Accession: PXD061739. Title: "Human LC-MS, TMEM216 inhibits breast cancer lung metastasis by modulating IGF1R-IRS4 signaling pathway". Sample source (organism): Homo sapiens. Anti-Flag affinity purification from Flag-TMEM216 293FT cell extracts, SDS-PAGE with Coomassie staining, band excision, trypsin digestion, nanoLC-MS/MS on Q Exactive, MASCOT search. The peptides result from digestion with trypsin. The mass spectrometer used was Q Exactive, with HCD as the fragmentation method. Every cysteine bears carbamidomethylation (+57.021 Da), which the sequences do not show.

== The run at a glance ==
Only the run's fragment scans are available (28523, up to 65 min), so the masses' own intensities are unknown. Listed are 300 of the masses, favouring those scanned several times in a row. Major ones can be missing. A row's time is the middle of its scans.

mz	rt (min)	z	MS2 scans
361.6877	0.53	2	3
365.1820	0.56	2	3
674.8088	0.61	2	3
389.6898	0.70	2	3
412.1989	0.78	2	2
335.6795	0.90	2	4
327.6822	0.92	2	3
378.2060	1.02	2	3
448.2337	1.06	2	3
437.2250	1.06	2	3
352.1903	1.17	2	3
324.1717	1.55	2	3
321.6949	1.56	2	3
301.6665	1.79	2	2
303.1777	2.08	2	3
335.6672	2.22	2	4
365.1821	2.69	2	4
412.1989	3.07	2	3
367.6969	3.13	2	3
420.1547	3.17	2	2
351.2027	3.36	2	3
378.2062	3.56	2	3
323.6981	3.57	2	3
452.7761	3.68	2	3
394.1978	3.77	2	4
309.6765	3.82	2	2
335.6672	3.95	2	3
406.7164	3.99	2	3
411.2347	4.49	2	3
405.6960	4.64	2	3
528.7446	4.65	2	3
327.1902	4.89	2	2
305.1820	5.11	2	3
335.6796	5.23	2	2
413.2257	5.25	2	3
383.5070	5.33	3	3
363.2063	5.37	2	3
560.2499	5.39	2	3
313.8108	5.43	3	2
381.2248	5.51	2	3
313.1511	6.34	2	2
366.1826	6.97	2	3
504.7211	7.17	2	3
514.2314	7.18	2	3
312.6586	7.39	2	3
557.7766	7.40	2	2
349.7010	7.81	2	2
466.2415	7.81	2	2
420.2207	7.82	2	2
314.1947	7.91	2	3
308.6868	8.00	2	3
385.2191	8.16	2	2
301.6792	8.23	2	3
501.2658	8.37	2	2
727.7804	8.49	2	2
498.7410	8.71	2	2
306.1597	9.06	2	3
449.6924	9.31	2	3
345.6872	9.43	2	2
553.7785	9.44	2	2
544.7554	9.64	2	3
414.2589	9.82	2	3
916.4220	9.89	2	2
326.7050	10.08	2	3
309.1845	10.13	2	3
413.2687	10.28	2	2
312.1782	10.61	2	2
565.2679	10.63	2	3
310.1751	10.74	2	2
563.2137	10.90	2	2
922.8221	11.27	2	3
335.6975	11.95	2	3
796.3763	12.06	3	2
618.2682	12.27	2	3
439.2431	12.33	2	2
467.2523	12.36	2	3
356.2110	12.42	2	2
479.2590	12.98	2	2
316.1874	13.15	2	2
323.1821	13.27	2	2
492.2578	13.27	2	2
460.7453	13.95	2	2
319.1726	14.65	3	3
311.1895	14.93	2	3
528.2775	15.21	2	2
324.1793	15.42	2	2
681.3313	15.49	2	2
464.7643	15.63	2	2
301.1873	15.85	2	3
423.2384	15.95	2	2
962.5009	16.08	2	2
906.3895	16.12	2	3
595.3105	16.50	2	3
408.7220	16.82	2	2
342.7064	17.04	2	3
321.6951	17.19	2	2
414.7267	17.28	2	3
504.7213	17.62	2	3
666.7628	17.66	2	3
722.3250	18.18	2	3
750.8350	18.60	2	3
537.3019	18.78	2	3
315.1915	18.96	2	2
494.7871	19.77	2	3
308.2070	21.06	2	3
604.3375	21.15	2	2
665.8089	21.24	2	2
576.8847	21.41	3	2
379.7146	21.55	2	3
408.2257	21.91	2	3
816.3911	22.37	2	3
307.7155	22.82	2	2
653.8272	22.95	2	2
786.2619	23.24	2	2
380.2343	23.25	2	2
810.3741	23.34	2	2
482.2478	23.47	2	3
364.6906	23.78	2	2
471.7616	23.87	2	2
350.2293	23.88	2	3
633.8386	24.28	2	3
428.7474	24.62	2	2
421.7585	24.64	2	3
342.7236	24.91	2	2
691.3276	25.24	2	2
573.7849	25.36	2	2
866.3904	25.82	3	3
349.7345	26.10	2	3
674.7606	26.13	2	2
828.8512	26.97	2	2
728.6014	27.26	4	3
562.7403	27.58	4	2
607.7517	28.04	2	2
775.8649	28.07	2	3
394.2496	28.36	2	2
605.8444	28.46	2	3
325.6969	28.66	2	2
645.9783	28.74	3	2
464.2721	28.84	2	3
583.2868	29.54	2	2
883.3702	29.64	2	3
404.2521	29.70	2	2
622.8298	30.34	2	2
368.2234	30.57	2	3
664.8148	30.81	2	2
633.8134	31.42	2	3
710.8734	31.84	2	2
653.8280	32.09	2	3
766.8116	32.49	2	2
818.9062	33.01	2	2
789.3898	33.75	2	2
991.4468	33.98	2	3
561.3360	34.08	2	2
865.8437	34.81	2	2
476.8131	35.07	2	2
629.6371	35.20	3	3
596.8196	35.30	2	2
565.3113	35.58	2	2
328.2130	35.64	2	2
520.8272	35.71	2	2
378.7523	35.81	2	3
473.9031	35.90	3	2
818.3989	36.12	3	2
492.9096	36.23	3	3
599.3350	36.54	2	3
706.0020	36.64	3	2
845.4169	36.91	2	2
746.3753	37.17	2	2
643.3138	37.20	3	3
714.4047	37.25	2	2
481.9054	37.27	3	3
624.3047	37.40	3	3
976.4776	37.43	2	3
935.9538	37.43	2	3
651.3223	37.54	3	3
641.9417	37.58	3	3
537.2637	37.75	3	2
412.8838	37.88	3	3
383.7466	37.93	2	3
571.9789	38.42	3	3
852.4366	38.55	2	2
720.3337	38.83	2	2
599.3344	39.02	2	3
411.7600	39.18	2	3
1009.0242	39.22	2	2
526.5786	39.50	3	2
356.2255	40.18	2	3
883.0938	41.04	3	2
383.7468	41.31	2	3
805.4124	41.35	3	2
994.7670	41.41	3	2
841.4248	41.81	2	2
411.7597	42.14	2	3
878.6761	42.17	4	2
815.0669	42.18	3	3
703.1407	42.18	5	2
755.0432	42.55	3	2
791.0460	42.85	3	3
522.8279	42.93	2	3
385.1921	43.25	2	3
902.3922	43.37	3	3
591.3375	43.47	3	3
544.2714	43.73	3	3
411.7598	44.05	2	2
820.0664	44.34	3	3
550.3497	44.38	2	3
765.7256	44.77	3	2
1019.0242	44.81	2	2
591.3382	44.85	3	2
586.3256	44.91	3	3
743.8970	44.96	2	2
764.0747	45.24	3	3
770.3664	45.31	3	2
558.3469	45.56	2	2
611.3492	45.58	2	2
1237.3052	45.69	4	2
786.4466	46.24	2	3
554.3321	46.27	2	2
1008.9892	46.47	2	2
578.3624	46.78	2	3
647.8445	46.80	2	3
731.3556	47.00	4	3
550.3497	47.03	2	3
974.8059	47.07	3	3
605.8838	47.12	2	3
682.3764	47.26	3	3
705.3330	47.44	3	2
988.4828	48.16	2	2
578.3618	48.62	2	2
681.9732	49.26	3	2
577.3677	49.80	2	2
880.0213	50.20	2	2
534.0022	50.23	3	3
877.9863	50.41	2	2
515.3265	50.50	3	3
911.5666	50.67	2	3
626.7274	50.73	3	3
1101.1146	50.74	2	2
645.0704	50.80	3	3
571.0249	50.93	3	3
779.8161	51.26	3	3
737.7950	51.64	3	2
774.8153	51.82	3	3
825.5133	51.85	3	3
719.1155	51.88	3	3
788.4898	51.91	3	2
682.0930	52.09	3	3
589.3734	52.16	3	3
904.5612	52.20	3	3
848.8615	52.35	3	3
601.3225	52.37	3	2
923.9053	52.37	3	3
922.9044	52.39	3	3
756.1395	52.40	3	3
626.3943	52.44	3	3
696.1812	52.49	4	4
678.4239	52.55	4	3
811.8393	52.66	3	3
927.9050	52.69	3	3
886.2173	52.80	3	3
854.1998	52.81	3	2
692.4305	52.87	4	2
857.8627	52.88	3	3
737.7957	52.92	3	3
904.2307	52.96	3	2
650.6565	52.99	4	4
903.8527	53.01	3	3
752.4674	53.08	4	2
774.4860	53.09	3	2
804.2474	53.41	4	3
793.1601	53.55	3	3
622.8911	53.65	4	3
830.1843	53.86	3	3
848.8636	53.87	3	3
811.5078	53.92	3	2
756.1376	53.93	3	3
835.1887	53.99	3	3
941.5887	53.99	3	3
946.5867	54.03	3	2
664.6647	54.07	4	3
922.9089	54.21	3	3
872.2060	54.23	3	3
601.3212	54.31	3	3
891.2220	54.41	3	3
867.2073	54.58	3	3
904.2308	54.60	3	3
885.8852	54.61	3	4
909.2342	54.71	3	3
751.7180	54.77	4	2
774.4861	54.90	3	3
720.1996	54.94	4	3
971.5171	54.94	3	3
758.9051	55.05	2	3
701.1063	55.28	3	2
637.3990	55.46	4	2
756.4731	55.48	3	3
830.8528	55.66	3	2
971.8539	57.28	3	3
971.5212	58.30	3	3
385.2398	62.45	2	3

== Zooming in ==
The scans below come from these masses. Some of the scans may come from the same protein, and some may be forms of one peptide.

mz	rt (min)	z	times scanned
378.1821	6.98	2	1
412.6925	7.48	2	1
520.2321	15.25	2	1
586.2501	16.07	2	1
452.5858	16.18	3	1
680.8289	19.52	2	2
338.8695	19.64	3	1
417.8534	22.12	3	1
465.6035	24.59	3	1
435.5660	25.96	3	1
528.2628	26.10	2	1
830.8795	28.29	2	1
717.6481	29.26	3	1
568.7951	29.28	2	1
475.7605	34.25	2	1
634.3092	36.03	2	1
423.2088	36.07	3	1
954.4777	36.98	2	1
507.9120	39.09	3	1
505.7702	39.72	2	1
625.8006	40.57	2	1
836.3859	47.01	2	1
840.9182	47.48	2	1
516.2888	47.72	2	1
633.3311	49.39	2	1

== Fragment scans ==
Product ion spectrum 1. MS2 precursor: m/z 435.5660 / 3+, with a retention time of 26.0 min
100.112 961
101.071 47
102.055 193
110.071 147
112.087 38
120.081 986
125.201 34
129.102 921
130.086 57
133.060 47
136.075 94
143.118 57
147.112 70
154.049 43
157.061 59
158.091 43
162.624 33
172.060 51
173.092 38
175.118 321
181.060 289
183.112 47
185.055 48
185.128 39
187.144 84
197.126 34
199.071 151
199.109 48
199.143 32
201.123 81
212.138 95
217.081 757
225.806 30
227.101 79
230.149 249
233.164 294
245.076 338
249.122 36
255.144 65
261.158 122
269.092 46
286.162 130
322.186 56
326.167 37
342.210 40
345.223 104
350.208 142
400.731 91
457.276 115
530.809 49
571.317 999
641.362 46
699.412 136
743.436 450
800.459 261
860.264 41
Peak labels: 102.055 [E immonium] | 112.087 [R-NH3 immonium] | 120.081 [F immonium] | 158.091 [y1-NH3] | 175.118 [y1] | 199.109 [int PE-CO] | 212.138 [int TK-H2O] | 217.081 [a2] | 227.101 [int PE] | 230.149 [int TK] | 233.164 [int FL-CO] | 245.076 [b2] | 261.158 [int FL] | 286.162 [y5++] | 326.167 [int PEV] | 345.223 [y3] | 350.208 [y6++] | 400.731 [y7++] | 457.276 [y8++] | 530.809 [y9++] | 571.317 [y5] | 699.412 [y6] | 800.459 [y7]
Top hit: DEFLTKPEVAR - very strong

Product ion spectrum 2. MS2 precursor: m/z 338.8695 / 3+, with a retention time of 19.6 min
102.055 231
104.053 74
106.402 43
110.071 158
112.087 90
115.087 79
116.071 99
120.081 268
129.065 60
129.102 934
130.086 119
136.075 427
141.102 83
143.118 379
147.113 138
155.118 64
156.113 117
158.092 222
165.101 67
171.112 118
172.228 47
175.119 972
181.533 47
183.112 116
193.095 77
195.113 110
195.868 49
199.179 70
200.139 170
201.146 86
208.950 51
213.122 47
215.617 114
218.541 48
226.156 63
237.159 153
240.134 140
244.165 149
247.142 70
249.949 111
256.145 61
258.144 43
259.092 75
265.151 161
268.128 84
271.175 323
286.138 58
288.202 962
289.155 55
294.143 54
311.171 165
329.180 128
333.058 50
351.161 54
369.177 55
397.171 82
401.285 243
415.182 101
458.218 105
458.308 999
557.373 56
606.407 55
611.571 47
Peak labels: 102.055 [E immonium] | 112.087 [R-NH3 immonium] | 143.118 [int GL-CO] | 158.092 [y1-NH3] | 171.112 [int GL] | 175.119 [y1] | 183.112 [b2-NH3] | 200.139 [b2] | 201.146 [y3++] | 240.134 [int KE-H2O] | 258.144 [int KE] | 259.092 [int EE] | 268.128 [int EVG-H2O] | 271.175 [y2-NH3] | 286.138 [int EVG] | 288.202 [y2] | 311.171 [b3-H2O] | 329.180 [b3] | 401.285 [y3] | 415.182 [int EEVG] | 458.218 [b4] | 458.308 [y4] | 557.373 [y5]
Top hit: AKEEVGLLR - very strong

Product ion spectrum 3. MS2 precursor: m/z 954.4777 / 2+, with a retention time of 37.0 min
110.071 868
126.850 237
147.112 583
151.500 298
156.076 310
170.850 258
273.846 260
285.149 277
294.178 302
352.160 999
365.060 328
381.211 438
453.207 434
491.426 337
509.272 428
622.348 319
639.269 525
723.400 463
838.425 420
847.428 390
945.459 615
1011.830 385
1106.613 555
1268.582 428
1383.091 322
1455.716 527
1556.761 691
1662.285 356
Peak labels: 110.071 [H immonium] | 147.112 [y1] | 294.178 [y2] | 352.160 [b3] | 381.211 [y3] | 453.207 [b4] | 509.272 [y4] | 622.348 [y5] | 639.269 [b6] | 723.400 [y6] | 838.425 [y15-H2O++] | 847.428 [y15++] | 1106.613 [y10] | 1268.582 [b12-H2O]
Top hit: VDHTGEYGNLVTIQSFK - very strong

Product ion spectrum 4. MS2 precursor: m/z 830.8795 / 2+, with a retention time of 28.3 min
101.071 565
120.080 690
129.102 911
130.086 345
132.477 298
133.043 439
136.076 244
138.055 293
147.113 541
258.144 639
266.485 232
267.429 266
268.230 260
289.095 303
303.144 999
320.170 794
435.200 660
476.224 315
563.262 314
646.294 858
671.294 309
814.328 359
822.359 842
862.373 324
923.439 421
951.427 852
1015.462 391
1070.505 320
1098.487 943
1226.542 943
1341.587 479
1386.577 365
Peak labels: 101.071 [Q immonium] | 120.080 [F immonium] | 129.102 [y1-H2O] | 130.086 [y1-NH3] | 133.043 [C(cam) immonium] | 136.076 [Y immonium] | 147.113 [y1] | 258.144 [y2-NH3] | 289.095 [int QC] | 303.144 [b2-NH3] | 320.170 [b2] | 435.200 [y3] | 476.224 [b8++] | 563.262 [y4] | 646.294 [b5] | 671.294 [y11++] | 822.359 [prec-NH3++] | 862.373 [b7-H2O] | 923.439 [a8] | 951.427 [b8] | 1015.462 [y8] | 1070.505 [a9] | 1098.487 [b9] | 1226.542 [b10] | 1341.587 [y11] | 1386.577 [b11]
Top hit: YRPNDFSAFQCQK - very strong

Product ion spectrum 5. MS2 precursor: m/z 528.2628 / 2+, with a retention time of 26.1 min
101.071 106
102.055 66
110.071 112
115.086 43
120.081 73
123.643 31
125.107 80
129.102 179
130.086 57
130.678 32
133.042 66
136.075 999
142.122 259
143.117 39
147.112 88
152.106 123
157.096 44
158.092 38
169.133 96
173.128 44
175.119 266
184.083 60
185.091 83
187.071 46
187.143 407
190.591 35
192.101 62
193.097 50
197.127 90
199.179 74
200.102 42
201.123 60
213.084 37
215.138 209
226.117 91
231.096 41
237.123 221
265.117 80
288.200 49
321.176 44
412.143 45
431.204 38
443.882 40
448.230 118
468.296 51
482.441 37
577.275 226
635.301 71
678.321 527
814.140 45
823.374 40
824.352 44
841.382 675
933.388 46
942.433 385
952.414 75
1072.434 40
Peak labels: 102.055 [E immonium] | 133.042 [C(cam) immonium] | 136.075 [Y immonium] | 158.092 [y1-NH3] | 175.119 [y1] | 187.143 [a2] | 197.127 [b2-H2O] | 213.084 [int TE-H2O] | 215.138 [b2] | 231.096 [int TE] | 237.123 [int TY-CO] | 265.117 [int TY] | 288.200 [y2] | 431.204 [y3-NH3] | 448.230 [y3] | 577.275 [y4] | 678.321 [y5] | 823.374 [y6-H2O] | 824.352 [y6-NH3] | 841.382 [y6] | 942.433 [y7]
Top hit: LTYTECLR - very strong

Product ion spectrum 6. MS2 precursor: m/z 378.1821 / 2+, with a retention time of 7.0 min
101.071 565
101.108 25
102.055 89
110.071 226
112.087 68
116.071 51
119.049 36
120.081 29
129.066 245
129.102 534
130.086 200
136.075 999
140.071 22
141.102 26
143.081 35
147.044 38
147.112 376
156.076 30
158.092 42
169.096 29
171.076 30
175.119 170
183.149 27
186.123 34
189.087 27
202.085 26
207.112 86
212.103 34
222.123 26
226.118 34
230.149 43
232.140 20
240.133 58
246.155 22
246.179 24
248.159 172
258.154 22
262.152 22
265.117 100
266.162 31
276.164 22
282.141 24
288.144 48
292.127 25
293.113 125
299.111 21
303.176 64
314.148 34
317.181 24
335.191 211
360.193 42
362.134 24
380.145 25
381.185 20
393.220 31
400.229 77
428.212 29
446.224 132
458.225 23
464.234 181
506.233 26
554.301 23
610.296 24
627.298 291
Peak labels: 101.071 [a2] | 101.108 [K immonium] | 102.055 [E immonium] | 129.066 [b2] | 129.102 [y1-H2O] | 130.086 [y1-NH3] | 136.075 [Y immonium] | 147.112 [y1] | 171.076 [int ST-H2O] | 189.087 [int ST] | 230.149 [y2-H2O] | 248.159 [y2] | 265.117 [int YE-CO] | 292.127 [b3] | 293.113 [int YE] | 314.148 [y5++] | 317.181 [y3-H2O] | 335.191 [y3] | 362.134 [int YES-H2O] | 380.145 [int YES] | 446.224 [y4-H2O] | 464.234 [y4] | 627.298 [y5]
Top hit: GAYESTK - very strong

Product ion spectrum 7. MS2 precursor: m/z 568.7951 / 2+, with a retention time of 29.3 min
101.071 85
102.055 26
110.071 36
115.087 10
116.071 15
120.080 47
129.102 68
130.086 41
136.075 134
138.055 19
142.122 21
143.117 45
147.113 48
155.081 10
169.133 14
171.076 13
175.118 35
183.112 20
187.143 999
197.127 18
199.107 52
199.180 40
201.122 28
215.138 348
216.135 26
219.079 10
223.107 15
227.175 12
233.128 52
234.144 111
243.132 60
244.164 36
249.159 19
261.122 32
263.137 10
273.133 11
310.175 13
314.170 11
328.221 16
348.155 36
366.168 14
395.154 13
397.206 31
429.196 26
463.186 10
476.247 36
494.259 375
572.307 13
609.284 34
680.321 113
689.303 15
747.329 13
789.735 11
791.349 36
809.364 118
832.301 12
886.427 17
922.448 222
Peak labels: 102.055 [E immonium] | 129.102 [y1-H2O] | 130.086 [y1-NH3] | 136.075 [Y immonium] | 147.113 [y1] | 187.143 [a2] | 197.127 [b2-H2O] | 199.180 [int LL-CO] | 215.138 [b2] | 216.135 [y2-H2O] | 227.175 [int LL] | 233.128 [int PY-CO] | 234.144 [y2] | 243.132 [int LE] | 261.122 [int PY] | 314.170 [int LEA] | 328.221 [b3] | 348.155 [int PYS] | 397.206 [y3] | 429.196 [int LEAD] | 476.247 [y4-H2O] | 494.259 [y4] | 609.284 [y5] | 680.321 [y6] | 791.349 [y7-H2O] | 809.364 [y7] | 922.448 [y8]
Top hit: TLLEADPYSK - very strong

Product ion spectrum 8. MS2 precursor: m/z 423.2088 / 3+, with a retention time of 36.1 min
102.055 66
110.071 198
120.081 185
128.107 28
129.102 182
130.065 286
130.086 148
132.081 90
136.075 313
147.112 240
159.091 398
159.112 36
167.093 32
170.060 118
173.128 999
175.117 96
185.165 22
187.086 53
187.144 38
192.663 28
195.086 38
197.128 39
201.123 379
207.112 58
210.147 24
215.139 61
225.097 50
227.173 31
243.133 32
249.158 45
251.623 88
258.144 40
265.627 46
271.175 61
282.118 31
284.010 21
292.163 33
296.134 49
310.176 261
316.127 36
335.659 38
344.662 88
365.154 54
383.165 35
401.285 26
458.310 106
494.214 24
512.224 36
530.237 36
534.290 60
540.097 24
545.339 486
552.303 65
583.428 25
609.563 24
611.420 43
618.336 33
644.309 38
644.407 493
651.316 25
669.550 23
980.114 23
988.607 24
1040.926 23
Peak labels: 102.055 [E immonium] | 110.071 [H immonium] | 120.081 [F immonium] | 129.102 [y1-H2O] | 130.086 [y1-NH3] | 136.075 [Y immonium] | 147.112 [y1] | 159.091 [W immonium] | 282.118 [int GHS] | 292.163 [y2-H2O] | 296.134 [b3] | 310.176 [y2] | 365.154 [b4-H2O] | 383.165 [b4] | 512.224 [b5-H2O] | 530.237 [b5] | 534.290 [y4-H2O] | 552.303 [y4]
Top hit: TGHSFWEIYK - very strong
Probable co-eluting peptide: SLVSGLIR, 2+, precursor 422.77. Ions: 175.117 [y1] | 201.123 [b2] | 401.285 [y3] | 458.310 [y4] | 545.339 [y5] | 644.407 [y6]

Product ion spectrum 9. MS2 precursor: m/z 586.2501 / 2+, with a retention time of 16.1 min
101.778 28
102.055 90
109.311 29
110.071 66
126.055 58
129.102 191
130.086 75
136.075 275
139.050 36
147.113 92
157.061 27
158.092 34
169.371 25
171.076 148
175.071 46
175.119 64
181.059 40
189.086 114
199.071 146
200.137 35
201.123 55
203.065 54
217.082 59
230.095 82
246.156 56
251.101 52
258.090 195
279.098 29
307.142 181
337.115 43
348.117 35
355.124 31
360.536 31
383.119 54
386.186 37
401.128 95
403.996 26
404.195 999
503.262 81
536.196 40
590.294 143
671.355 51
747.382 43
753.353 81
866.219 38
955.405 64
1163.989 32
Peak labels: 102.055 [a1] | 129.102 [y1-H2O] | 130.086 [y1-NH3] | 136.075 [Y immonium] | 147.113 [y1] | 157.061 [int SS-H2O] | 175.071 [int SS] | 189.086 [a2] | 199.071 [b2-H2O] | 203.065 [int SD] | 217.082 [b2] | 230.095 [int PC-CO] | 251.101 [int YS] | 258.090 [int PC] | 279.098 [int DY] | 307.142 [y2] | 386.186 [y3-H2O] | 401.128 [b4-H2O] | 404.195 [y3] | 503.262 [y4] | 590.294 [y5] | 753.353 [y6] | 955.405 [y8]
Top hit: ESSDYSVPCK - very strong

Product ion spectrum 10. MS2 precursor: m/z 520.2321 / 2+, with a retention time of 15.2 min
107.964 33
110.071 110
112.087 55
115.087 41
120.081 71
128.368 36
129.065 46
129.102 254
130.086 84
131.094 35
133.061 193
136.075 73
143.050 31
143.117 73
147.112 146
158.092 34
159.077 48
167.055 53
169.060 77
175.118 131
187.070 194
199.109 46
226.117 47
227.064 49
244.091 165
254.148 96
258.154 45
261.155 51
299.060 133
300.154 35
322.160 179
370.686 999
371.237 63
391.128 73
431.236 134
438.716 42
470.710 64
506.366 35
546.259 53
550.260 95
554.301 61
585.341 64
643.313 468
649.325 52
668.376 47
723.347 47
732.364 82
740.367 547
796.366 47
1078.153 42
Peak labels: 112.087 [R-NH3 immonium] | 158.092 [y1-NH3] | 175.118 [y1] | 227.064 [b2-NH3] | 244.091 [b2] | 258.154 [y2-CH4SO] | 322.160 [y2] | 371.237 [y3-CH4SO] | 391.128 [b3] | 550.260 [y4] | 649.325 [y5] | 732.364 [y6-CH4SO] | 796.366 [y6]
Top hit: DQM[Oxidation]VDIM[Oxidation]R - strong

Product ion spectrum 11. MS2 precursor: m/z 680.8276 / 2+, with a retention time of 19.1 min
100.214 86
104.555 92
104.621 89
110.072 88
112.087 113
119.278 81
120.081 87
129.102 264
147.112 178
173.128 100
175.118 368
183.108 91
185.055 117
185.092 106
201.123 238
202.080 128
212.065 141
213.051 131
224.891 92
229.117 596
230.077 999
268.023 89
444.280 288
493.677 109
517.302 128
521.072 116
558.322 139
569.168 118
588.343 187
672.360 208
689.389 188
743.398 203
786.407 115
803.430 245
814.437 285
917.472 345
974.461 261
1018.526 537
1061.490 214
Peak labels: 129.102 [y1-H2O] | 147.112 [y1] | 201.123 [a2] | 229.117 [b2] | 444.280 [y4] | 558.322 [y5] | 672.360 [y6] | 743.398 [y7] | 814.437 [y8] | 974.461 [y9] | 1061.490 [y10]
Top hit: LDASCAANNPSLK - very strong
Probable co-eluting peptide: DNITNNTAAATVR, 2+, precursor 680.85. Ions: 175.118 [y1] | 230.077 [b2] | 588.343 [y6] | 689.389 [y7] | 803.430 [y8] | 917.472 [y9] | 1018.526 [y10]

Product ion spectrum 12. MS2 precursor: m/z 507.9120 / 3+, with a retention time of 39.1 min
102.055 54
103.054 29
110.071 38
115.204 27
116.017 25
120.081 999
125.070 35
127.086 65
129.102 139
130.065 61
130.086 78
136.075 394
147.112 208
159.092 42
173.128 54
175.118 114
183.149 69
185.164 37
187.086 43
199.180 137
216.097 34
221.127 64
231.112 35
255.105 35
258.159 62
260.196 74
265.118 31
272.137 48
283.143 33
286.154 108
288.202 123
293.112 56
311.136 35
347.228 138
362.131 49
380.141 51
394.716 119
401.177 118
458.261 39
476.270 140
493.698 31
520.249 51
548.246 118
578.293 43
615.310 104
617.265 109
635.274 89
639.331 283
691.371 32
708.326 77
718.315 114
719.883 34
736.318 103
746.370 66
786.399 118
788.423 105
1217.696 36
Peak labels: 102.055 [E immonium] | 120.081 [F immonium] | 129.102 [y1-H2O] | 130.086 [y1-NH3] | 136.075 [Y immonium] | 147.112 [y1] | 255.105 [b2-NH3] | 260.196 [y2] | 265.118 [int YE-CO] | 272.137 [b2] | 283.143 [int FY-CO] | 293.112 [int YE] | 311.136 [int FY] | 347.228 [y3] | 362.131 [int YES-H2O] | 380.141 [int YES] | 401.177 [b3] | 458.261 [y4-H2O] | 476.270 [y4] | 520.249 [a4] | 548.246 [b4] | 617.265 [b5-H2O] | 635.274 [b5] | 639.331 [y5] | 708.326 [a6] | 718.315 [b6-H2O] | 736.318 [b6] | 786.399 [y6]
Top hit: DREFSTFYESLK - very strong

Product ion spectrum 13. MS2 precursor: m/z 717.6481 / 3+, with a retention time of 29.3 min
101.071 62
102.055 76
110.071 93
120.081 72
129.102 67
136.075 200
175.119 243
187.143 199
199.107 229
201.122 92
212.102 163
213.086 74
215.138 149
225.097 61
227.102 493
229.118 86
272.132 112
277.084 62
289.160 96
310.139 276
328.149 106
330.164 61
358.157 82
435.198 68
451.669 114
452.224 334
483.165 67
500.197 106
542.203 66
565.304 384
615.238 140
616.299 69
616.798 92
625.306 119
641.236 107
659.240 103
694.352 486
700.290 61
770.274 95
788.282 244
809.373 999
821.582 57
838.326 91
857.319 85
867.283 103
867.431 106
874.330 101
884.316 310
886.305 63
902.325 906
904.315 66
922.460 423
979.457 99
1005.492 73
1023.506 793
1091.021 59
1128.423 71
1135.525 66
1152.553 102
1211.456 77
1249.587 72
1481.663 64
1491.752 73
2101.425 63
Peak labels: 102.055 [a1] | 110.071 [H immonium] | 136.075 [Y immonium] | 175.119 [y1] | 187.143 [int TL-CO] | 199.107 [int PE-CO] | 201.122 [int LD-CO] | 212.102 [int NP] | 213.086 [b2-CH4SO] | 215.138 [int TL] | 225.097 [int SH] | 227.102 [int PE] | 229.118 [int LD] | 272.132 [y2-NH3] | 277.084 [b2] | 289.160 [y2] | 310.139 [int PET-H2O] | 328.149 [int PET] | 330.164 [int TLD] | 358.157 [int LDE] | 435.198 [y3-NH3] | 451.669 [b8++] | 452.224 [y3] | 483.165 [b4-H2O] | 500.197 [b9++] | 565.304 [y4] | 615.238 [b11++] | 616.299 [y10-H2O++] | 616.798 [y10-NH3++] | 625.306 [y10++] | 641.236 [b6-H2O] | 659.240 [b6] | 694.352 [y5] | 770.274 [b7-H2O] | 788.282 [b7] | 809.373 [y6] | 838.326 [b8-CH4SO] | 874.330 [a8] | 884.316 [b8-H2O] | 902.325 [b8] | 922.460 [y7] | 1005.492 [y8-H2O] | 1023.506 [y8] | 1128.423 [b10] | 1135.525 [y9-NH3] | 1152.553 [y9] | 1211.456 [b11-H2O] | 1249.587 [y10]
Top hit: EM[Oxidation]SHSAENPETLDEIYNR - very strong

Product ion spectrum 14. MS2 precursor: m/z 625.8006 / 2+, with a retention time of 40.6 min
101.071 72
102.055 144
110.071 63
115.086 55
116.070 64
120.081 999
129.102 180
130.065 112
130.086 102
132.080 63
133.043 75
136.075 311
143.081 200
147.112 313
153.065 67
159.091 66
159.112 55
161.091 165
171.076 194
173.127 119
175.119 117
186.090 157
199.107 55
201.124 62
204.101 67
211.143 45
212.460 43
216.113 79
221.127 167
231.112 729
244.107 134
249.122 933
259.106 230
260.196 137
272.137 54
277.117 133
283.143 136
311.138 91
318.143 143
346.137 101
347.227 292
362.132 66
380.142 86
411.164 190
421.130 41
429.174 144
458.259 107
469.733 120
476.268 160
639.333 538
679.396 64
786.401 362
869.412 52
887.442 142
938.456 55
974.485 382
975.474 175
Relative to scan 12, this peptide measures about 271.13 Da lighter. The peaks in common include scan 12's y1, y2, y3, y4, y5 and y6. Moved by the same mass: that scan's b4 to 277.117 (b2 here).
Peak labels: 102.055 [a1] | 120.081 [F immonium] | 129.102 [y1-H2O] | 130.086 [y1-NH3] | 136.075 [Y immonium] | 147.112 [y1] | 173.127 [int SL-CO] | 201.124 [int SL] | 249.122 [a2] | 259.106 [b2-H2O] | 260.196 [y2] | 277.117 [b2] | 283.143 [int FY-CO] | 311.138 [int FY] | 346.137 [b3-H2O] | 347.227 [y3] | 362.132 [int YES-H2O] | 380.142 [int YES] | 458.259 [y4-H2O] | 476.268 [y4] | 639.333 [y5] | 786.401 [y6] | 887.442 [y7] | 974.485 [y8]
Top hit: EFSTFYESLK - very strong

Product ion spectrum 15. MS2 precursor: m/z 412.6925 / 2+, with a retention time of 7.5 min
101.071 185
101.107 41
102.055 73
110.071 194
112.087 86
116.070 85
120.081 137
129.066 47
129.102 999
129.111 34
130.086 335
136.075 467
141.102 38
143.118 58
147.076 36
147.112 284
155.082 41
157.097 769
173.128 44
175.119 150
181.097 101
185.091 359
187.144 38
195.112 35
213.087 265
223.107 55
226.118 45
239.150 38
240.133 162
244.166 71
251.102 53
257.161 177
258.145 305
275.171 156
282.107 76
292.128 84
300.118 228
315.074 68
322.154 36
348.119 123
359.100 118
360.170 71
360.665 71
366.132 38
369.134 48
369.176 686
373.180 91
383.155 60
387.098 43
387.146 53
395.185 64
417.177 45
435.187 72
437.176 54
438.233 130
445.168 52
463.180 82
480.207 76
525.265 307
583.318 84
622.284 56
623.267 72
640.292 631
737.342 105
Peak labels: 101.071 [Q immonium] | 101.107 [K immonium] | 129.102 [y1-H2O] | 130.086 [y1-NH3] | 136.075 [Y immonium] | 147.112 [y1] | 157.097 [a2] | 185.091 [b2] | 213.087 [int PD] | 223.107 [int SY-CO] | 251.102 [int SY] | 257.161 [y2-H2O] | 258.145 [y2-NH3] | 275.171 [y2] | 282.107 [b3-H2O] | 292.128 [int YQ] | 300.118 [b3] | 360.170 [y6-H2O++] | 360.665 [y6-NH3++] | 369.176 [y6++] | 387.146 [b4] | 438.233 [y3] | 463.180 [int PDSY] | 525.265 [y4] | 622.284 [y5-H2O] | 623.267 [y5-NH3] | 640.292 [y5] | 737.342 [y6]
Top hit: SPDSYQK - very strong

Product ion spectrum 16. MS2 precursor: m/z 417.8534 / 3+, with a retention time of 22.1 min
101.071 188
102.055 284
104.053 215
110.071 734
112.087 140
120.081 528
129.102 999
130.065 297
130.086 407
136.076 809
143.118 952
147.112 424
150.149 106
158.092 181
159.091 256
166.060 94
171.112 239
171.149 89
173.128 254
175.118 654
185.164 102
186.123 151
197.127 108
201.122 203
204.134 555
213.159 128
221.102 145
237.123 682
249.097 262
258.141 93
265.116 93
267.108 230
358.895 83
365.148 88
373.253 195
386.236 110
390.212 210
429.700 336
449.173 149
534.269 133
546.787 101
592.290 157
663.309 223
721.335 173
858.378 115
Peak labels: 102.055 [E immonium] | 104.053 [M immonium] | 110.071 [H immonium] | 129.102 [y1-H2O] | 130.086 [y1-NH3] | 136.076 [Y immonium] | 147.112 [y1] | 159.091 [W immonium] | 186.123 [y2-H2O] | 204.134 [y2] | 237.123 [a2] | 249.097 [int EH-H2O] | 265.116 [b2] | 267.108 [int EH] | 390.212 [y3] | 429.700 [y7++] | 592.290 [y5] | 721.335 [y6] | 858.378 [y7]
Top hit: TYEHEAMWGK - very strong

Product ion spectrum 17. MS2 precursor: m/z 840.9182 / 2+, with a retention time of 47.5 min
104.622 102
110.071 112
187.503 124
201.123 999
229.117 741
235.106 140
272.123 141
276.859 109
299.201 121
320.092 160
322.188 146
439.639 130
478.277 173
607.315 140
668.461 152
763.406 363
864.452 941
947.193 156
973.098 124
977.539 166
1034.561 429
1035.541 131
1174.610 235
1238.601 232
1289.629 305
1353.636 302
Peak labels: 201.123 [a2] | 229.117 [b2] | 272.123 [int VDG] | 320.092 [int DGM[Oxidation]] | 322.188 [y2] | 478.277 [y4] | 607.315 [y5] | 763.406 [y7] | 864.452 [y8] | 977.539 [y9] | 1034.561 [y10] | 1174.610 [y12-CH4SO] | 1238.601 [y12] | 1353.636 [y13]
Top hit: DIVDGM[Oxidation]GITGVEGVFR - very strong

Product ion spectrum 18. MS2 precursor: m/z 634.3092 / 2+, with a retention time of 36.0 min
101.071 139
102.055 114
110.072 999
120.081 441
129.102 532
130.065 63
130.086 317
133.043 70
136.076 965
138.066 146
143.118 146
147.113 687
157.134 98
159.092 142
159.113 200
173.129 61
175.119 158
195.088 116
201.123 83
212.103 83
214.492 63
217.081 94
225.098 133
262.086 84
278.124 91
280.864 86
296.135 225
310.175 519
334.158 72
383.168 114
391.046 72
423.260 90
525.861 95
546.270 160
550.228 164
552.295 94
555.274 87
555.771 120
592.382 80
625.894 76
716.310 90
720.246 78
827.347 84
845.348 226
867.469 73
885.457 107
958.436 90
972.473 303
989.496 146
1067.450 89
Same neutral mass as scan 8, in a different charge state and at about the same time. Shared peaks include that scan's b3, b4, y1, y2 and y4.
Peak labels: 102.055 [E immonium] | 110.072 [H immonium] | 120.081 [F immonium] | 129.102 [y1-H2O] | 130.086 [y1-NH3] | 136.076 [Y immonium] | 147.113 [y1] | 159.092 [W immonium] | 195.088 [int GH] | 225.098 [int HS] | 278.124 [b3-H2O] | 296.135 [b3] | 310.175 [y2] | 383.168 [b4] | 423.260 [y3] | 546.270 [y8-H2O++] | 550.228 [int SFWE] | 552.295 [y4] | 555.274 [y8++] | 555.771 [y8++ isotope] | 716.310 [b6] | 827.347 [b7-H2O] | 845.348 [b7] | 885.457 [y6] | 958.436 [b8] | 972.473 [y7]
Top hit: TGHSFWEIYK - very strong

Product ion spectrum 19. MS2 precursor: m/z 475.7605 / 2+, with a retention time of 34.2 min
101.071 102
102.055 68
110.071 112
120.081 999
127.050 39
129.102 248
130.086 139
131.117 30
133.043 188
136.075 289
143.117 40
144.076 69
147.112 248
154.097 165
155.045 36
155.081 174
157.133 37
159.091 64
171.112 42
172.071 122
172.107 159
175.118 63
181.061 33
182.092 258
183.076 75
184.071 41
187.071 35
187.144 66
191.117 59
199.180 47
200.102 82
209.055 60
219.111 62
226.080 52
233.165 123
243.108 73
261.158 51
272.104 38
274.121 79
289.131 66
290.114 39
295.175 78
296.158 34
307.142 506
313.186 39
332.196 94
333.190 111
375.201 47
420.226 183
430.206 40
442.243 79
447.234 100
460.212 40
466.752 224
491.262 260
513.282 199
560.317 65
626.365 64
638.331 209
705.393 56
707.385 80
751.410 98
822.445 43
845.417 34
Peak labels: 101.071 [a1] | 120.081 [F immonium] | 129.102 [y1-H2O] | 130.086 [y1-NH3] | 133.043 [C(cam) immonium] | 147.112 [y1] | 172.107 [a2] | 182.092 [b2-H2O] | 183.076 [b2-NH3] | 191.117 [int FA-CO] | 200.102 [b2] | 219.111 [int FA] | 233.165 [int LF-CO] | 261.158 [int LF] | 274.121 [int LC] | 289.131 [y2-H2O] | 290.114 [y2-NH3] | 295.175 [b3-H2O] | 296.158 [b3-NH3] | 307.142 [y2] | 313.186 [b3] | 332.196 [int ALF] | 420.226 [y3] | 442.243 [b4-H2O] | 466.752 [prec-H2O++] | 491.262 [y4] | 513.282 [b5-H2O] | 626.365 [b6-H2O] | 638.331 [y5] | 751.410 [y6] | 822.445 [y7]
Top hit: QALFALCK - very strong

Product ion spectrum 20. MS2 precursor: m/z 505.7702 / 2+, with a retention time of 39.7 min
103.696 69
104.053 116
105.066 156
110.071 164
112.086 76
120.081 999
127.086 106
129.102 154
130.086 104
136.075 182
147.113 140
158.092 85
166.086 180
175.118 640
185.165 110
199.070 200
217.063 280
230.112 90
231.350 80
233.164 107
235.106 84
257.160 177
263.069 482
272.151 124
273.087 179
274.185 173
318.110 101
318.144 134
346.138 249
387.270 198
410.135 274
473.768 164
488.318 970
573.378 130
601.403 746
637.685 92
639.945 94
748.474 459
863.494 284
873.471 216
Peak labels: 104.053 [M immonium] | 112.086 [R-NH3 immonium] | 120.081 [F immonium] | 158.092 [y1-NH3] | 175.118 [y1] | 199.070 [b2-CH4SO] | 257.160 [y2-NH3] | 263.069 [b2] | 274.185 [y2] | 346.138 [b3-CH4SO] | 387.270 [y3] | 410.135 [b3] | 473.768 [prec-CH4SO++] | 488.318 [y4] | 601.403 [y5] | 748.474 [y6] | 863.494 [y7]
Top hit: M[Oxidation]DFLTIVR - very strong

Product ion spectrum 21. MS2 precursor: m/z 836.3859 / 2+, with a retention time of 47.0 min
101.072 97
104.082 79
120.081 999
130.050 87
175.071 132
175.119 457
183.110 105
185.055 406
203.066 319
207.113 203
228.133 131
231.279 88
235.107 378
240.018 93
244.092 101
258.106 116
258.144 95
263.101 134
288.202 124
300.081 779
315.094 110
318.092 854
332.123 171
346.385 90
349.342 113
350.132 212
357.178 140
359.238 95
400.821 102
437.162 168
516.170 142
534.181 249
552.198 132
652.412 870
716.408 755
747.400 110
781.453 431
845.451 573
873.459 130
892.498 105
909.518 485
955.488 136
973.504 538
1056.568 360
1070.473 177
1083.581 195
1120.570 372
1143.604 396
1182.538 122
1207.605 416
Peak labels: 101.072 [Q immonium] | 120.081 [F immonium] | 175.071 [a2] | 175.119 [y1] | 185.055 [b2-H2O] | 203.066 [b2] | 207.113 [int FS-CO] | 235.107 [int FS] | 258.106 [int QE] | 263.101 [int DF] | 288.202 [y2] | 300.081 [b3-H2O] | 318.092 [b3] | 332.123 [int SDF-H2O] | 350.132 [int SDF] | 359.238 [y3] | 437.162 [int SDFS] | 534.181 [b5-H2O] | 552.198 [b5] | 652.412 [y6-CH4SO] | 716.408 [y6] | 781.453 [y7-CH4SO] | 845.451 [y7] | 955.488 [y8-H2O] | 973.504 [y8] | 1120.570 [y9] | 1143.604 [y10-CH4SO] | 1207.605 [y10]
Top hit: DSDFSFQEPIM[Oxidation]ALR - very strong

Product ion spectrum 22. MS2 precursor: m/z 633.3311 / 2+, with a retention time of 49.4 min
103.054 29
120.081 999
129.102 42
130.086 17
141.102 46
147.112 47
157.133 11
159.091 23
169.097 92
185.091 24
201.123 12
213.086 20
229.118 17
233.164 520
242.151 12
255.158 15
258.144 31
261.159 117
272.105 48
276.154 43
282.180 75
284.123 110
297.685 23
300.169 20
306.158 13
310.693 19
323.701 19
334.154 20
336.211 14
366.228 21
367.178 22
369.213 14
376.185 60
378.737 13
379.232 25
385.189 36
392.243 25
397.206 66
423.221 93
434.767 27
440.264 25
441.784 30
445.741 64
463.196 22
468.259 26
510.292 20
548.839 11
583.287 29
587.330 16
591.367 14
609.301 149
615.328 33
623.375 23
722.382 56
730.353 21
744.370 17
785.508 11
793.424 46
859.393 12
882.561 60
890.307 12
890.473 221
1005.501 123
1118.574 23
Peak labels: 120.081 [F immonium] | 129.102 [y1-H2O] | 130.086 [y1-NH3] | 141.102 [int PA-CO] | 147.112 [y1] | 159.091 [W immonium] | 169.097 [int PA] | 185.091 [int DP-CO] | 201.123 [int LD-CO] | 213.086 [int DP] | 229.118 [int LD] | 233.164 [a2] | 258.144 [y2-H2O] | 261.159 [b2] | 276.154 [y2] | 282.180 [int PAI] | 284.123 [int DPA] | 300.169 [int IW] | 306.158 [int WF-CO] | 334.154 [int WF] | 376.185 [b3] | 397.206 [int LDPA] | 423.221 [y3] | 445.741 [y7++] | 463.196 [int WFE] | 468.259 [int PAIW] | 609.301 [y4] | 615.328 [int PAIWF] | 722.382 [y5] | 744.370 [int PAIWFE] | 793.424 [y6] | 890.473 [y7] | 1005.501 [y8] | 1118.574 [y9]
Top hit: FLDPAIWFEK - very strong

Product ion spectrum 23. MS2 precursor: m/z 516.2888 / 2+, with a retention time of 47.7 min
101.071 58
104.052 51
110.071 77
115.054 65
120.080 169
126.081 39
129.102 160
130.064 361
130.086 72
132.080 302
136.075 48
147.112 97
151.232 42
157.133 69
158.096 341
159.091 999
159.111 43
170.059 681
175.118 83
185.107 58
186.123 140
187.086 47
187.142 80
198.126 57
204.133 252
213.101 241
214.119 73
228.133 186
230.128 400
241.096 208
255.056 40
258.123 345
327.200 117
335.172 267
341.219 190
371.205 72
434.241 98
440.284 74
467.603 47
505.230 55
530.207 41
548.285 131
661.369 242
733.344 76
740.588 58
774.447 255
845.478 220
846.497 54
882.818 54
Peak labels: 104.052 [M immonium] | 129.102 [y1-H2O] | 130.086 [y1-NH3] | 147.112 [y1] | 159.091 [W immonium] | 186.123 [y2-H2O] | 204.133 [y2] | 214.119 [int NV] | 228.133 [int LN] | 230.128 [a2] | 258.123 [b2] | 327.200 [int LNV] | 335.172 [y3] | 341.219 [int ILN] | 371.205 [b3] | 434.241 [y4] | 440.284 [int ILNV] | 548.285 [y5] | 661.369 [y6] | 774.447 [y7] | 845.478 [y8]
Top hit: WAILNVMGK - very strong

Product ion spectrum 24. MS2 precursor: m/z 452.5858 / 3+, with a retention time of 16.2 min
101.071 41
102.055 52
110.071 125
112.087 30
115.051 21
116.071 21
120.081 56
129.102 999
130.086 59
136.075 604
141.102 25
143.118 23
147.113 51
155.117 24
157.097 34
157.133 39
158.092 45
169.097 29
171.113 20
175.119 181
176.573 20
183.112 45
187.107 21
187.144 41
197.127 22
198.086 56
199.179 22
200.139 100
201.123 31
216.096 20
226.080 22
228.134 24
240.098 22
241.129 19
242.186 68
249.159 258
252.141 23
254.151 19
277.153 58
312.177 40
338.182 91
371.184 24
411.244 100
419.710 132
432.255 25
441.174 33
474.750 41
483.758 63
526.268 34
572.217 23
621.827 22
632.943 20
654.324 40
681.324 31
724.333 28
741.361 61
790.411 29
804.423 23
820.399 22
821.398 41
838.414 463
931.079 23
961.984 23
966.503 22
Peak labels: 101.071 [Q immonium] | 110.071 [H immonium] | 112.087 [R-NH3 immonium] | 136.075 [Y immonium] | 158.092 [y1-NH3] | 175.119 [y1] | 198.086 [int SQ-H2O] | 216.096 [int SQ] | 242.186 [int LK] | 249.159 [a2] | 277.153 [b2] | 312.177 [y2] | 371.184 [y6++] | 411.244 [y3] | 419.710 [y7++] | 474.750 [y8-H2O++] | 483.758 [y8++] | 526.268 [y4] | 621.827 [y10++] | 654.324 [y5] | 724.333 [y6-NH3] | 741.361 [y6] | 820.399 [y7-H2O] | 838.414 [y7] | 966.503 [y8]
Top hit: LYLKPSQDVHR - very strong

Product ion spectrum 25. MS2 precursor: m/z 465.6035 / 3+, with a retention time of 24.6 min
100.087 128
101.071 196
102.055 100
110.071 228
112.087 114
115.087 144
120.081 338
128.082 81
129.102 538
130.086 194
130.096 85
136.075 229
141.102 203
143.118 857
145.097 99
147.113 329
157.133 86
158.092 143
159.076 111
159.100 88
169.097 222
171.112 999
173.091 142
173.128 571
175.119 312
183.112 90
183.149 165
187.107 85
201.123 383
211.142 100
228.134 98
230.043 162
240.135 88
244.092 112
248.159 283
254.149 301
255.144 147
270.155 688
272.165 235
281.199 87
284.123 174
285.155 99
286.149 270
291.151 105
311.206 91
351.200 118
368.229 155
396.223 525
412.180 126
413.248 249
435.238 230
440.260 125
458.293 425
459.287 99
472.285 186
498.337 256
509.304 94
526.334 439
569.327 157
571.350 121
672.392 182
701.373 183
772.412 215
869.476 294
Peak labels: 101.071 [Q immonium] | 129.102 [y1-H2O] | 130.086 [y1-NH3] | 141.102 [b3-H2O++] | 147.113 [y1] | 169.097 [b2-NH3] | 248.159 [y2] | 281.199 [b3-H2O] | 284.123 [int PAD] | 285.155 [int GIN] | 351.200 [y6++] | 396.223 [b4-NH3] | 412.180 [int PADQ] | 413.248 [b4] | 435.238 [y8++] | 458.293 [y4] | 498.337 [a5] | 509.304 [b5-NH3] | 526.334 [b5] | 569.327 [y5-NH3] | 701.373 [y6] | 772.412 [y7] | 869.476 [y8]
Top hit: KGINIPADQPITK - very strong

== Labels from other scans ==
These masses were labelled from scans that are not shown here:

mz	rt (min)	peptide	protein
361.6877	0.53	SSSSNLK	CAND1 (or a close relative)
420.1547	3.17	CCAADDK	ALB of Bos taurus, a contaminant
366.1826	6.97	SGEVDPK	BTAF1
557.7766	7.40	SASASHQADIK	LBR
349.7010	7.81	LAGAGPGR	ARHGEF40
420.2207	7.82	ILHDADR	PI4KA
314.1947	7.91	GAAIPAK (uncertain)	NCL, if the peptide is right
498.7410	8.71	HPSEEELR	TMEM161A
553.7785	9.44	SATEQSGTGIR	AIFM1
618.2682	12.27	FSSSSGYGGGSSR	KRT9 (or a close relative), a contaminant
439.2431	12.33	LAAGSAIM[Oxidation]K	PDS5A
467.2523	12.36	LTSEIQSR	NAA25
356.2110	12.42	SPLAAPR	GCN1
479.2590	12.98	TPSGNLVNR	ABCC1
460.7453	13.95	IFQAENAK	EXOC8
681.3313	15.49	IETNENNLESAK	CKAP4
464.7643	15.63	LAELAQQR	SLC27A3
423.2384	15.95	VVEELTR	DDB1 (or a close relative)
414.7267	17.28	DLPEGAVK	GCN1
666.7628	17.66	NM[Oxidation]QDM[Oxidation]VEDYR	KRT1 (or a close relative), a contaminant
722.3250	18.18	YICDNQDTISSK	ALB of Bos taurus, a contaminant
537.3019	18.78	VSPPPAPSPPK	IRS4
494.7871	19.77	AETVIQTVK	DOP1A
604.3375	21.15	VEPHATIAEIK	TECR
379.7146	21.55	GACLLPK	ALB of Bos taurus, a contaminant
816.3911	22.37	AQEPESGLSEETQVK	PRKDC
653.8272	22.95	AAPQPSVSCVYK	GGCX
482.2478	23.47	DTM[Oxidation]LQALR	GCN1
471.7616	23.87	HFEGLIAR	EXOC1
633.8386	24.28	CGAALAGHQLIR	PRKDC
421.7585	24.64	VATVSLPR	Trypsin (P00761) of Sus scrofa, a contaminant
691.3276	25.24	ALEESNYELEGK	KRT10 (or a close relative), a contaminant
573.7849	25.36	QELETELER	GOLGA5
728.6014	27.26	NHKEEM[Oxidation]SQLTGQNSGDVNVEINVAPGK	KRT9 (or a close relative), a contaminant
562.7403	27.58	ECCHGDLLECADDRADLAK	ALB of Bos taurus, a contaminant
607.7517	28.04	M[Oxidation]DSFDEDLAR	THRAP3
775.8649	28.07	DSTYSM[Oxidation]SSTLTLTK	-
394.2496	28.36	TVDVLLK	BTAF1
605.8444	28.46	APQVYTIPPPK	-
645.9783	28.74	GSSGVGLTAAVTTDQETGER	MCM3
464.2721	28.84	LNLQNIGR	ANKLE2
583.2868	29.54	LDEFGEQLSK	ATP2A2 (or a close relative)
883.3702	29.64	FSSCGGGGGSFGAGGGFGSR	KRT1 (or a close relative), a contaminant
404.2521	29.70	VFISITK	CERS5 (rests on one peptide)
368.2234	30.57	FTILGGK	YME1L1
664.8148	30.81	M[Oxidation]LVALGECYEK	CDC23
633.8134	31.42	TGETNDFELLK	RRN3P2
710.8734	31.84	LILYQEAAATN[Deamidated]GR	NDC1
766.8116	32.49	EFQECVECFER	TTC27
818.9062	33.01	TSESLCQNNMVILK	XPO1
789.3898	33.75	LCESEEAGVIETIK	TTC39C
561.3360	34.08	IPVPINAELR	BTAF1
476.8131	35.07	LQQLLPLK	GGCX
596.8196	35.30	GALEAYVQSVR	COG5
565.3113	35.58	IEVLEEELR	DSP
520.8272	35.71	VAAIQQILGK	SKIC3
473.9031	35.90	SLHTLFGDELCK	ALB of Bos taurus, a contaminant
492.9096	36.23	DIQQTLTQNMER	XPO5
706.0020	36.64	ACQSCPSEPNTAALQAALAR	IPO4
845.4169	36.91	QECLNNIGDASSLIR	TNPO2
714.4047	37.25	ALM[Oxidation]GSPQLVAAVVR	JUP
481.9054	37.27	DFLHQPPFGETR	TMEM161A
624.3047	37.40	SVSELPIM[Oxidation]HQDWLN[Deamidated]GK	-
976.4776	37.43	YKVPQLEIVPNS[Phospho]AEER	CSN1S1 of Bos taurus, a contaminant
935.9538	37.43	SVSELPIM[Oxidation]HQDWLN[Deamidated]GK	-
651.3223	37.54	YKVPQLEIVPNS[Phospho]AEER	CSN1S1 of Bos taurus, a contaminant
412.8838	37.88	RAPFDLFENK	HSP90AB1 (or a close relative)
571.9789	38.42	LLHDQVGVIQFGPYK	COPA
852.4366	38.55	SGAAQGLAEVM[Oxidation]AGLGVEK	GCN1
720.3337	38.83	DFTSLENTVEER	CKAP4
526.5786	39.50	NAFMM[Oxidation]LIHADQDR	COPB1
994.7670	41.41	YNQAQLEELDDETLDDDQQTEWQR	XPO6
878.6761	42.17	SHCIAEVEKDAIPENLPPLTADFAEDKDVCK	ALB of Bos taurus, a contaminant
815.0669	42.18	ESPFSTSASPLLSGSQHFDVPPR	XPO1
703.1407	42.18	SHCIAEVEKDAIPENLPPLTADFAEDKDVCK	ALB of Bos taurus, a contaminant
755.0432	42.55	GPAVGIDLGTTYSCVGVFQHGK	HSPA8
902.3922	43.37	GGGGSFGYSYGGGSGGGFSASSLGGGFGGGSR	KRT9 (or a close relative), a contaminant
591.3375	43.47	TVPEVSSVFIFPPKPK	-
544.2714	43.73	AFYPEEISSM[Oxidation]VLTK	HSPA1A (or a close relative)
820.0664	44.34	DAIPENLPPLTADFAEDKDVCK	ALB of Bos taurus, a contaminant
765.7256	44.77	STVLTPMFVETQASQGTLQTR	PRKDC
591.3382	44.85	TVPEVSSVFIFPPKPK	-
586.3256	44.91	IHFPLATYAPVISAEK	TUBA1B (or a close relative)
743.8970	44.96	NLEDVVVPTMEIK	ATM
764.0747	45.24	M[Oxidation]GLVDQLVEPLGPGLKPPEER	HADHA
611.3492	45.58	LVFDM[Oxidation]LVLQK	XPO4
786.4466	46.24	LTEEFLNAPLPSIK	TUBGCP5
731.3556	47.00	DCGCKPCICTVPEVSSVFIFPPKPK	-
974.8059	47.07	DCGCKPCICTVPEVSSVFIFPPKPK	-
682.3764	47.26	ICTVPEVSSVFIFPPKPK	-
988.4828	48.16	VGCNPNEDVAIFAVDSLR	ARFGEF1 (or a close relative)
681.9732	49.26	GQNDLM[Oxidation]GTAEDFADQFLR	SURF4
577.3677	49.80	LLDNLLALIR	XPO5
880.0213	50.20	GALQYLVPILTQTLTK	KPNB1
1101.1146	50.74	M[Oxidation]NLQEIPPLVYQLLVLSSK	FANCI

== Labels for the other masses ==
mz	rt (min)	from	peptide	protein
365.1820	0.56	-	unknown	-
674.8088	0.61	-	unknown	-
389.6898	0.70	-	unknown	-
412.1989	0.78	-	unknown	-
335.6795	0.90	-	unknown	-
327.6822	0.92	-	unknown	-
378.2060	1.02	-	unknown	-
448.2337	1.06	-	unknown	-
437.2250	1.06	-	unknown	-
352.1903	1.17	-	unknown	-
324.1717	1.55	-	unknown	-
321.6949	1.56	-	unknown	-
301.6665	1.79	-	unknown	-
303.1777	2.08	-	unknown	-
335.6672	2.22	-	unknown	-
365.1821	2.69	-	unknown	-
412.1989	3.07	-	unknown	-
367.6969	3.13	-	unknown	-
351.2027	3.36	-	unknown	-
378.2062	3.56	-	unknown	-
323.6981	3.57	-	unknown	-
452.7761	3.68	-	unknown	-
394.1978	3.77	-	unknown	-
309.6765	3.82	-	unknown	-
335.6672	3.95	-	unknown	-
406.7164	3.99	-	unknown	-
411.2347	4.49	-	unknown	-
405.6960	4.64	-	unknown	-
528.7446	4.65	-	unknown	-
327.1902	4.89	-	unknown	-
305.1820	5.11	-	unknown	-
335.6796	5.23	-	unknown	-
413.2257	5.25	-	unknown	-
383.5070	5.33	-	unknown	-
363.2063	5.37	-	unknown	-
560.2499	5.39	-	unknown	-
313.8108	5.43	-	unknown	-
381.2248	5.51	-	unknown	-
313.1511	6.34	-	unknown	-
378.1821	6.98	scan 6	GAYESTK	ATM
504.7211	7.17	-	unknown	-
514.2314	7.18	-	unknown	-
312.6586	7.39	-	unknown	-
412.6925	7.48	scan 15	SPDSYQK	ATM
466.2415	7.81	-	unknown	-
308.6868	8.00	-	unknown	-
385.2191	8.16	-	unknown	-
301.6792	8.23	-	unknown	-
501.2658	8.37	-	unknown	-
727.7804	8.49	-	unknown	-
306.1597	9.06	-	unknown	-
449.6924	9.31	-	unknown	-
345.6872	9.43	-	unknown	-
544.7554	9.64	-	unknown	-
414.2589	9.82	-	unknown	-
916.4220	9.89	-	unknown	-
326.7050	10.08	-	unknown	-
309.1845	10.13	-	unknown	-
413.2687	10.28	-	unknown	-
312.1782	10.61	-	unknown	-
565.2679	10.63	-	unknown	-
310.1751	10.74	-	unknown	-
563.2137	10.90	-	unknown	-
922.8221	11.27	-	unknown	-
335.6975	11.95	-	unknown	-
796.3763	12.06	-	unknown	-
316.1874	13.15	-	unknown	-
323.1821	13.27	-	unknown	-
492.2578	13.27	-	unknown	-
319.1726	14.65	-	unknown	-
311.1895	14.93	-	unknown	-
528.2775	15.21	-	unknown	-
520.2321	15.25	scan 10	DQM[Oxidation]VDIM[Oxidation]R	ATM
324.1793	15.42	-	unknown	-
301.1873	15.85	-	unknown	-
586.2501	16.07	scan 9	ESSDYSVPCK	ATM
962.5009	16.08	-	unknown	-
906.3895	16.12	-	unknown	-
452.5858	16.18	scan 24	LYLKPSQDVHR	ATM
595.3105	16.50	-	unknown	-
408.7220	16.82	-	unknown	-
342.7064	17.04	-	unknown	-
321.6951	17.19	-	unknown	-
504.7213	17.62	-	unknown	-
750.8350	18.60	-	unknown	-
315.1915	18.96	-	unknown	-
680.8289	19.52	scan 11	LDASCAANNPSLK	ATM
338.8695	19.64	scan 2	AKEEVGLLR	ATM
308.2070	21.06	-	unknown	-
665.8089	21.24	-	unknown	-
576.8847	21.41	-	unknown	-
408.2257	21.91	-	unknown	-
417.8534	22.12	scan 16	TYEHEAMWGK	ATM
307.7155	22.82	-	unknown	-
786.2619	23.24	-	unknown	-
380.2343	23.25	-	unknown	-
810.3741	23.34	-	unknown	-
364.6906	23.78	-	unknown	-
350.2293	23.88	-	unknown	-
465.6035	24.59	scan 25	KGINIPADQPITK	ATM
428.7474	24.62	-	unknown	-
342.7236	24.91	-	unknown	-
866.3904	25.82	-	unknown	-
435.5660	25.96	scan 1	DEFLTKPEVAR	ATM
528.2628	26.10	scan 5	LTYTECLR	ATM
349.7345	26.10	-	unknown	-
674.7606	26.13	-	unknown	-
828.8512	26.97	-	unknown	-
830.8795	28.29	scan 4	YRPNDFSAFQCQK	ATM
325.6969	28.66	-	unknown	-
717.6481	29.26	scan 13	EM[Oxidation]SHSAENPETLDEIYNR	ATM
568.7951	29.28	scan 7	TLLEADPYSK	ATM
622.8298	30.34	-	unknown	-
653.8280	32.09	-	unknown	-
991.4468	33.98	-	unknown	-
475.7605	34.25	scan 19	QALFALCK	ATM
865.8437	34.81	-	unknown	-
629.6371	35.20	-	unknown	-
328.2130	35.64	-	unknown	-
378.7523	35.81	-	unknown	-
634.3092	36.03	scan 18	TGHSFWEIYK	ATM
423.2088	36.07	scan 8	TGHSFWEIYK	ATM
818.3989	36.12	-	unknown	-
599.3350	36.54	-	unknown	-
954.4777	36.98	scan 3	VDHTGEYGNLVTIQSFK	ATM
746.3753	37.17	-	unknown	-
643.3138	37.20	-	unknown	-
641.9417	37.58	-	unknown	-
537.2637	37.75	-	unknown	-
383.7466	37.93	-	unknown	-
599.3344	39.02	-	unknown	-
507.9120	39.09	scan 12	DREFSTFYESLK	ATM
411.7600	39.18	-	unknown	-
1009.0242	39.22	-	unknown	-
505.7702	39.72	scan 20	M[Oxidation]DFLTIVR	ATM
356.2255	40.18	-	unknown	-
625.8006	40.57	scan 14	EFSTFYESLK	ATM
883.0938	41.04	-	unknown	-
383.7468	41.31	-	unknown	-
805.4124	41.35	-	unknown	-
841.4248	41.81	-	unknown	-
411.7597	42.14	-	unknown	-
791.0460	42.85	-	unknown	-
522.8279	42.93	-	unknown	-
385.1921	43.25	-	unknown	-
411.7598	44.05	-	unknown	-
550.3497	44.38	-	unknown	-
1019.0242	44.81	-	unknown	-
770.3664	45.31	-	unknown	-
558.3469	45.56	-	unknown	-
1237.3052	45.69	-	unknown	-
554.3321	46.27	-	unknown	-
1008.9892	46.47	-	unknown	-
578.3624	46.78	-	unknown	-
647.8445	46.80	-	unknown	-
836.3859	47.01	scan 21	DSDFSFQEPIM[Oxidation]ALR	ATM
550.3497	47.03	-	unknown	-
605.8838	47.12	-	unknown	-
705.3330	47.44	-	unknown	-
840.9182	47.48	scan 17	DIVDGM[Oxidation]GITGVEGVFR	ATM
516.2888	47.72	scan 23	WAILNVMGK	ATM
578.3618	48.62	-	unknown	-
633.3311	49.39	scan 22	FLDPAIWFEK	ATM
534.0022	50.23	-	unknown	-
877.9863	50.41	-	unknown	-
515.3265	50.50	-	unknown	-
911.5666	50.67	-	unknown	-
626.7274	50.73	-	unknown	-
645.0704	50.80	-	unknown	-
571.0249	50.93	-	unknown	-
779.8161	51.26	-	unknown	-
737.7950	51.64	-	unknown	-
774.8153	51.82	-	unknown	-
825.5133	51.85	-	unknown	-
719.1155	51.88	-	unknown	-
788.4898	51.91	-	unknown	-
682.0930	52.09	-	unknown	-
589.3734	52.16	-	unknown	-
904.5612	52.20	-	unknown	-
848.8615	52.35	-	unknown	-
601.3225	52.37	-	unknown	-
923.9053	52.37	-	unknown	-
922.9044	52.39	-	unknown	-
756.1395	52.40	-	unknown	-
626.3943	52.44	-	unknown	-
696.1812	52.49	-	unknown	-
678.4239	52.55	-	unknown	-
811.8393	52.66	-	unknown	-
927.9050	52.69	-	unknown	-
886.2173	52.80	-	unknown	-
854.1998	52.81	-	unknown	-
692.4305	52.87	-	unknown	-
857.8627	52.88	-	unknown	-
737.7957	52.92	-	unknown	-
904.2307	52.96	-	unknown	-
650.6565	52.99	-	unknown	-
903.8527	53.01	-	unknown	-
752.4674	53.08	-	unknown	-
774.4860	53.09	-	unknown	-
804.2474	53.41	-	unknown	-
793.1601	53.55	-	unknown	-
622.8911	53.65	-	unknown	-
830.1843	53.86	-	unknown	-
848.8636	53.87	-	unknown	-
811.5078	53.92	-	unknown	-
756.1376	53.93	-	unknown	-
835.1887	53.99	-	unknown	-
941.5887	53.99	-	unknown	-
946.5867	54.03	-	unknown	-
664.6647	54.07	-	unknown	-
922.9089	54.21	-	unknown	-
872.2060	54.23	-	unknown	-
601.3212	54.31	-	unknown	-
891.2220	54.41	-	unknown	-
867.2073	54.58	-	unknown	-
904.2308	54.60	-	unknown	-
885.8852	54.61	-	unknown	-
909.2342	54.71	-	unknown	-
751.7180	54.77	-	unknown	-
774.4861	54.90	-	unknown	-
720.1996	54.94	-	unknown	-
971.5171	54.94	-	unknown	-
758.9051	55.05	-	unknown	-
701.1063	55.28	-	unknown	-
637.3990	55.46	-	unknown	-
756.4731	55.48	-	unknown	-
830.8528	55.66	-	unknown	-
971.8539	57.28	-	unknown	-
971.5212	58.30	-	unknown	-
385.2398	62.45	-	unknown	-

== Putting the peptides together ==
- Scans 1, 2, 3, 4, 5, 6, 7, 8, 9, 10, 11, 12, 13, 14, 15, 16, 17, 18, 19, 20, 21, 22, 23, 24 and 25: 24 peptides of Serine-protein kinase ATM (ATM, Q13315). These scans cover residues 174-184, 301-307, 376-385, 660-667, 1048-1066, 1133-1150, 1171-1178, 1411-1417, 1626-1633, 1745-1754, 2035-2044, 2137-2148, 2214-2227, 2319-2339, 2420-2428, 2569-2579, 2643-2655, 2671-2687, 2791-2803, 2839-2848 and 2913-2928 of its 3056 residues.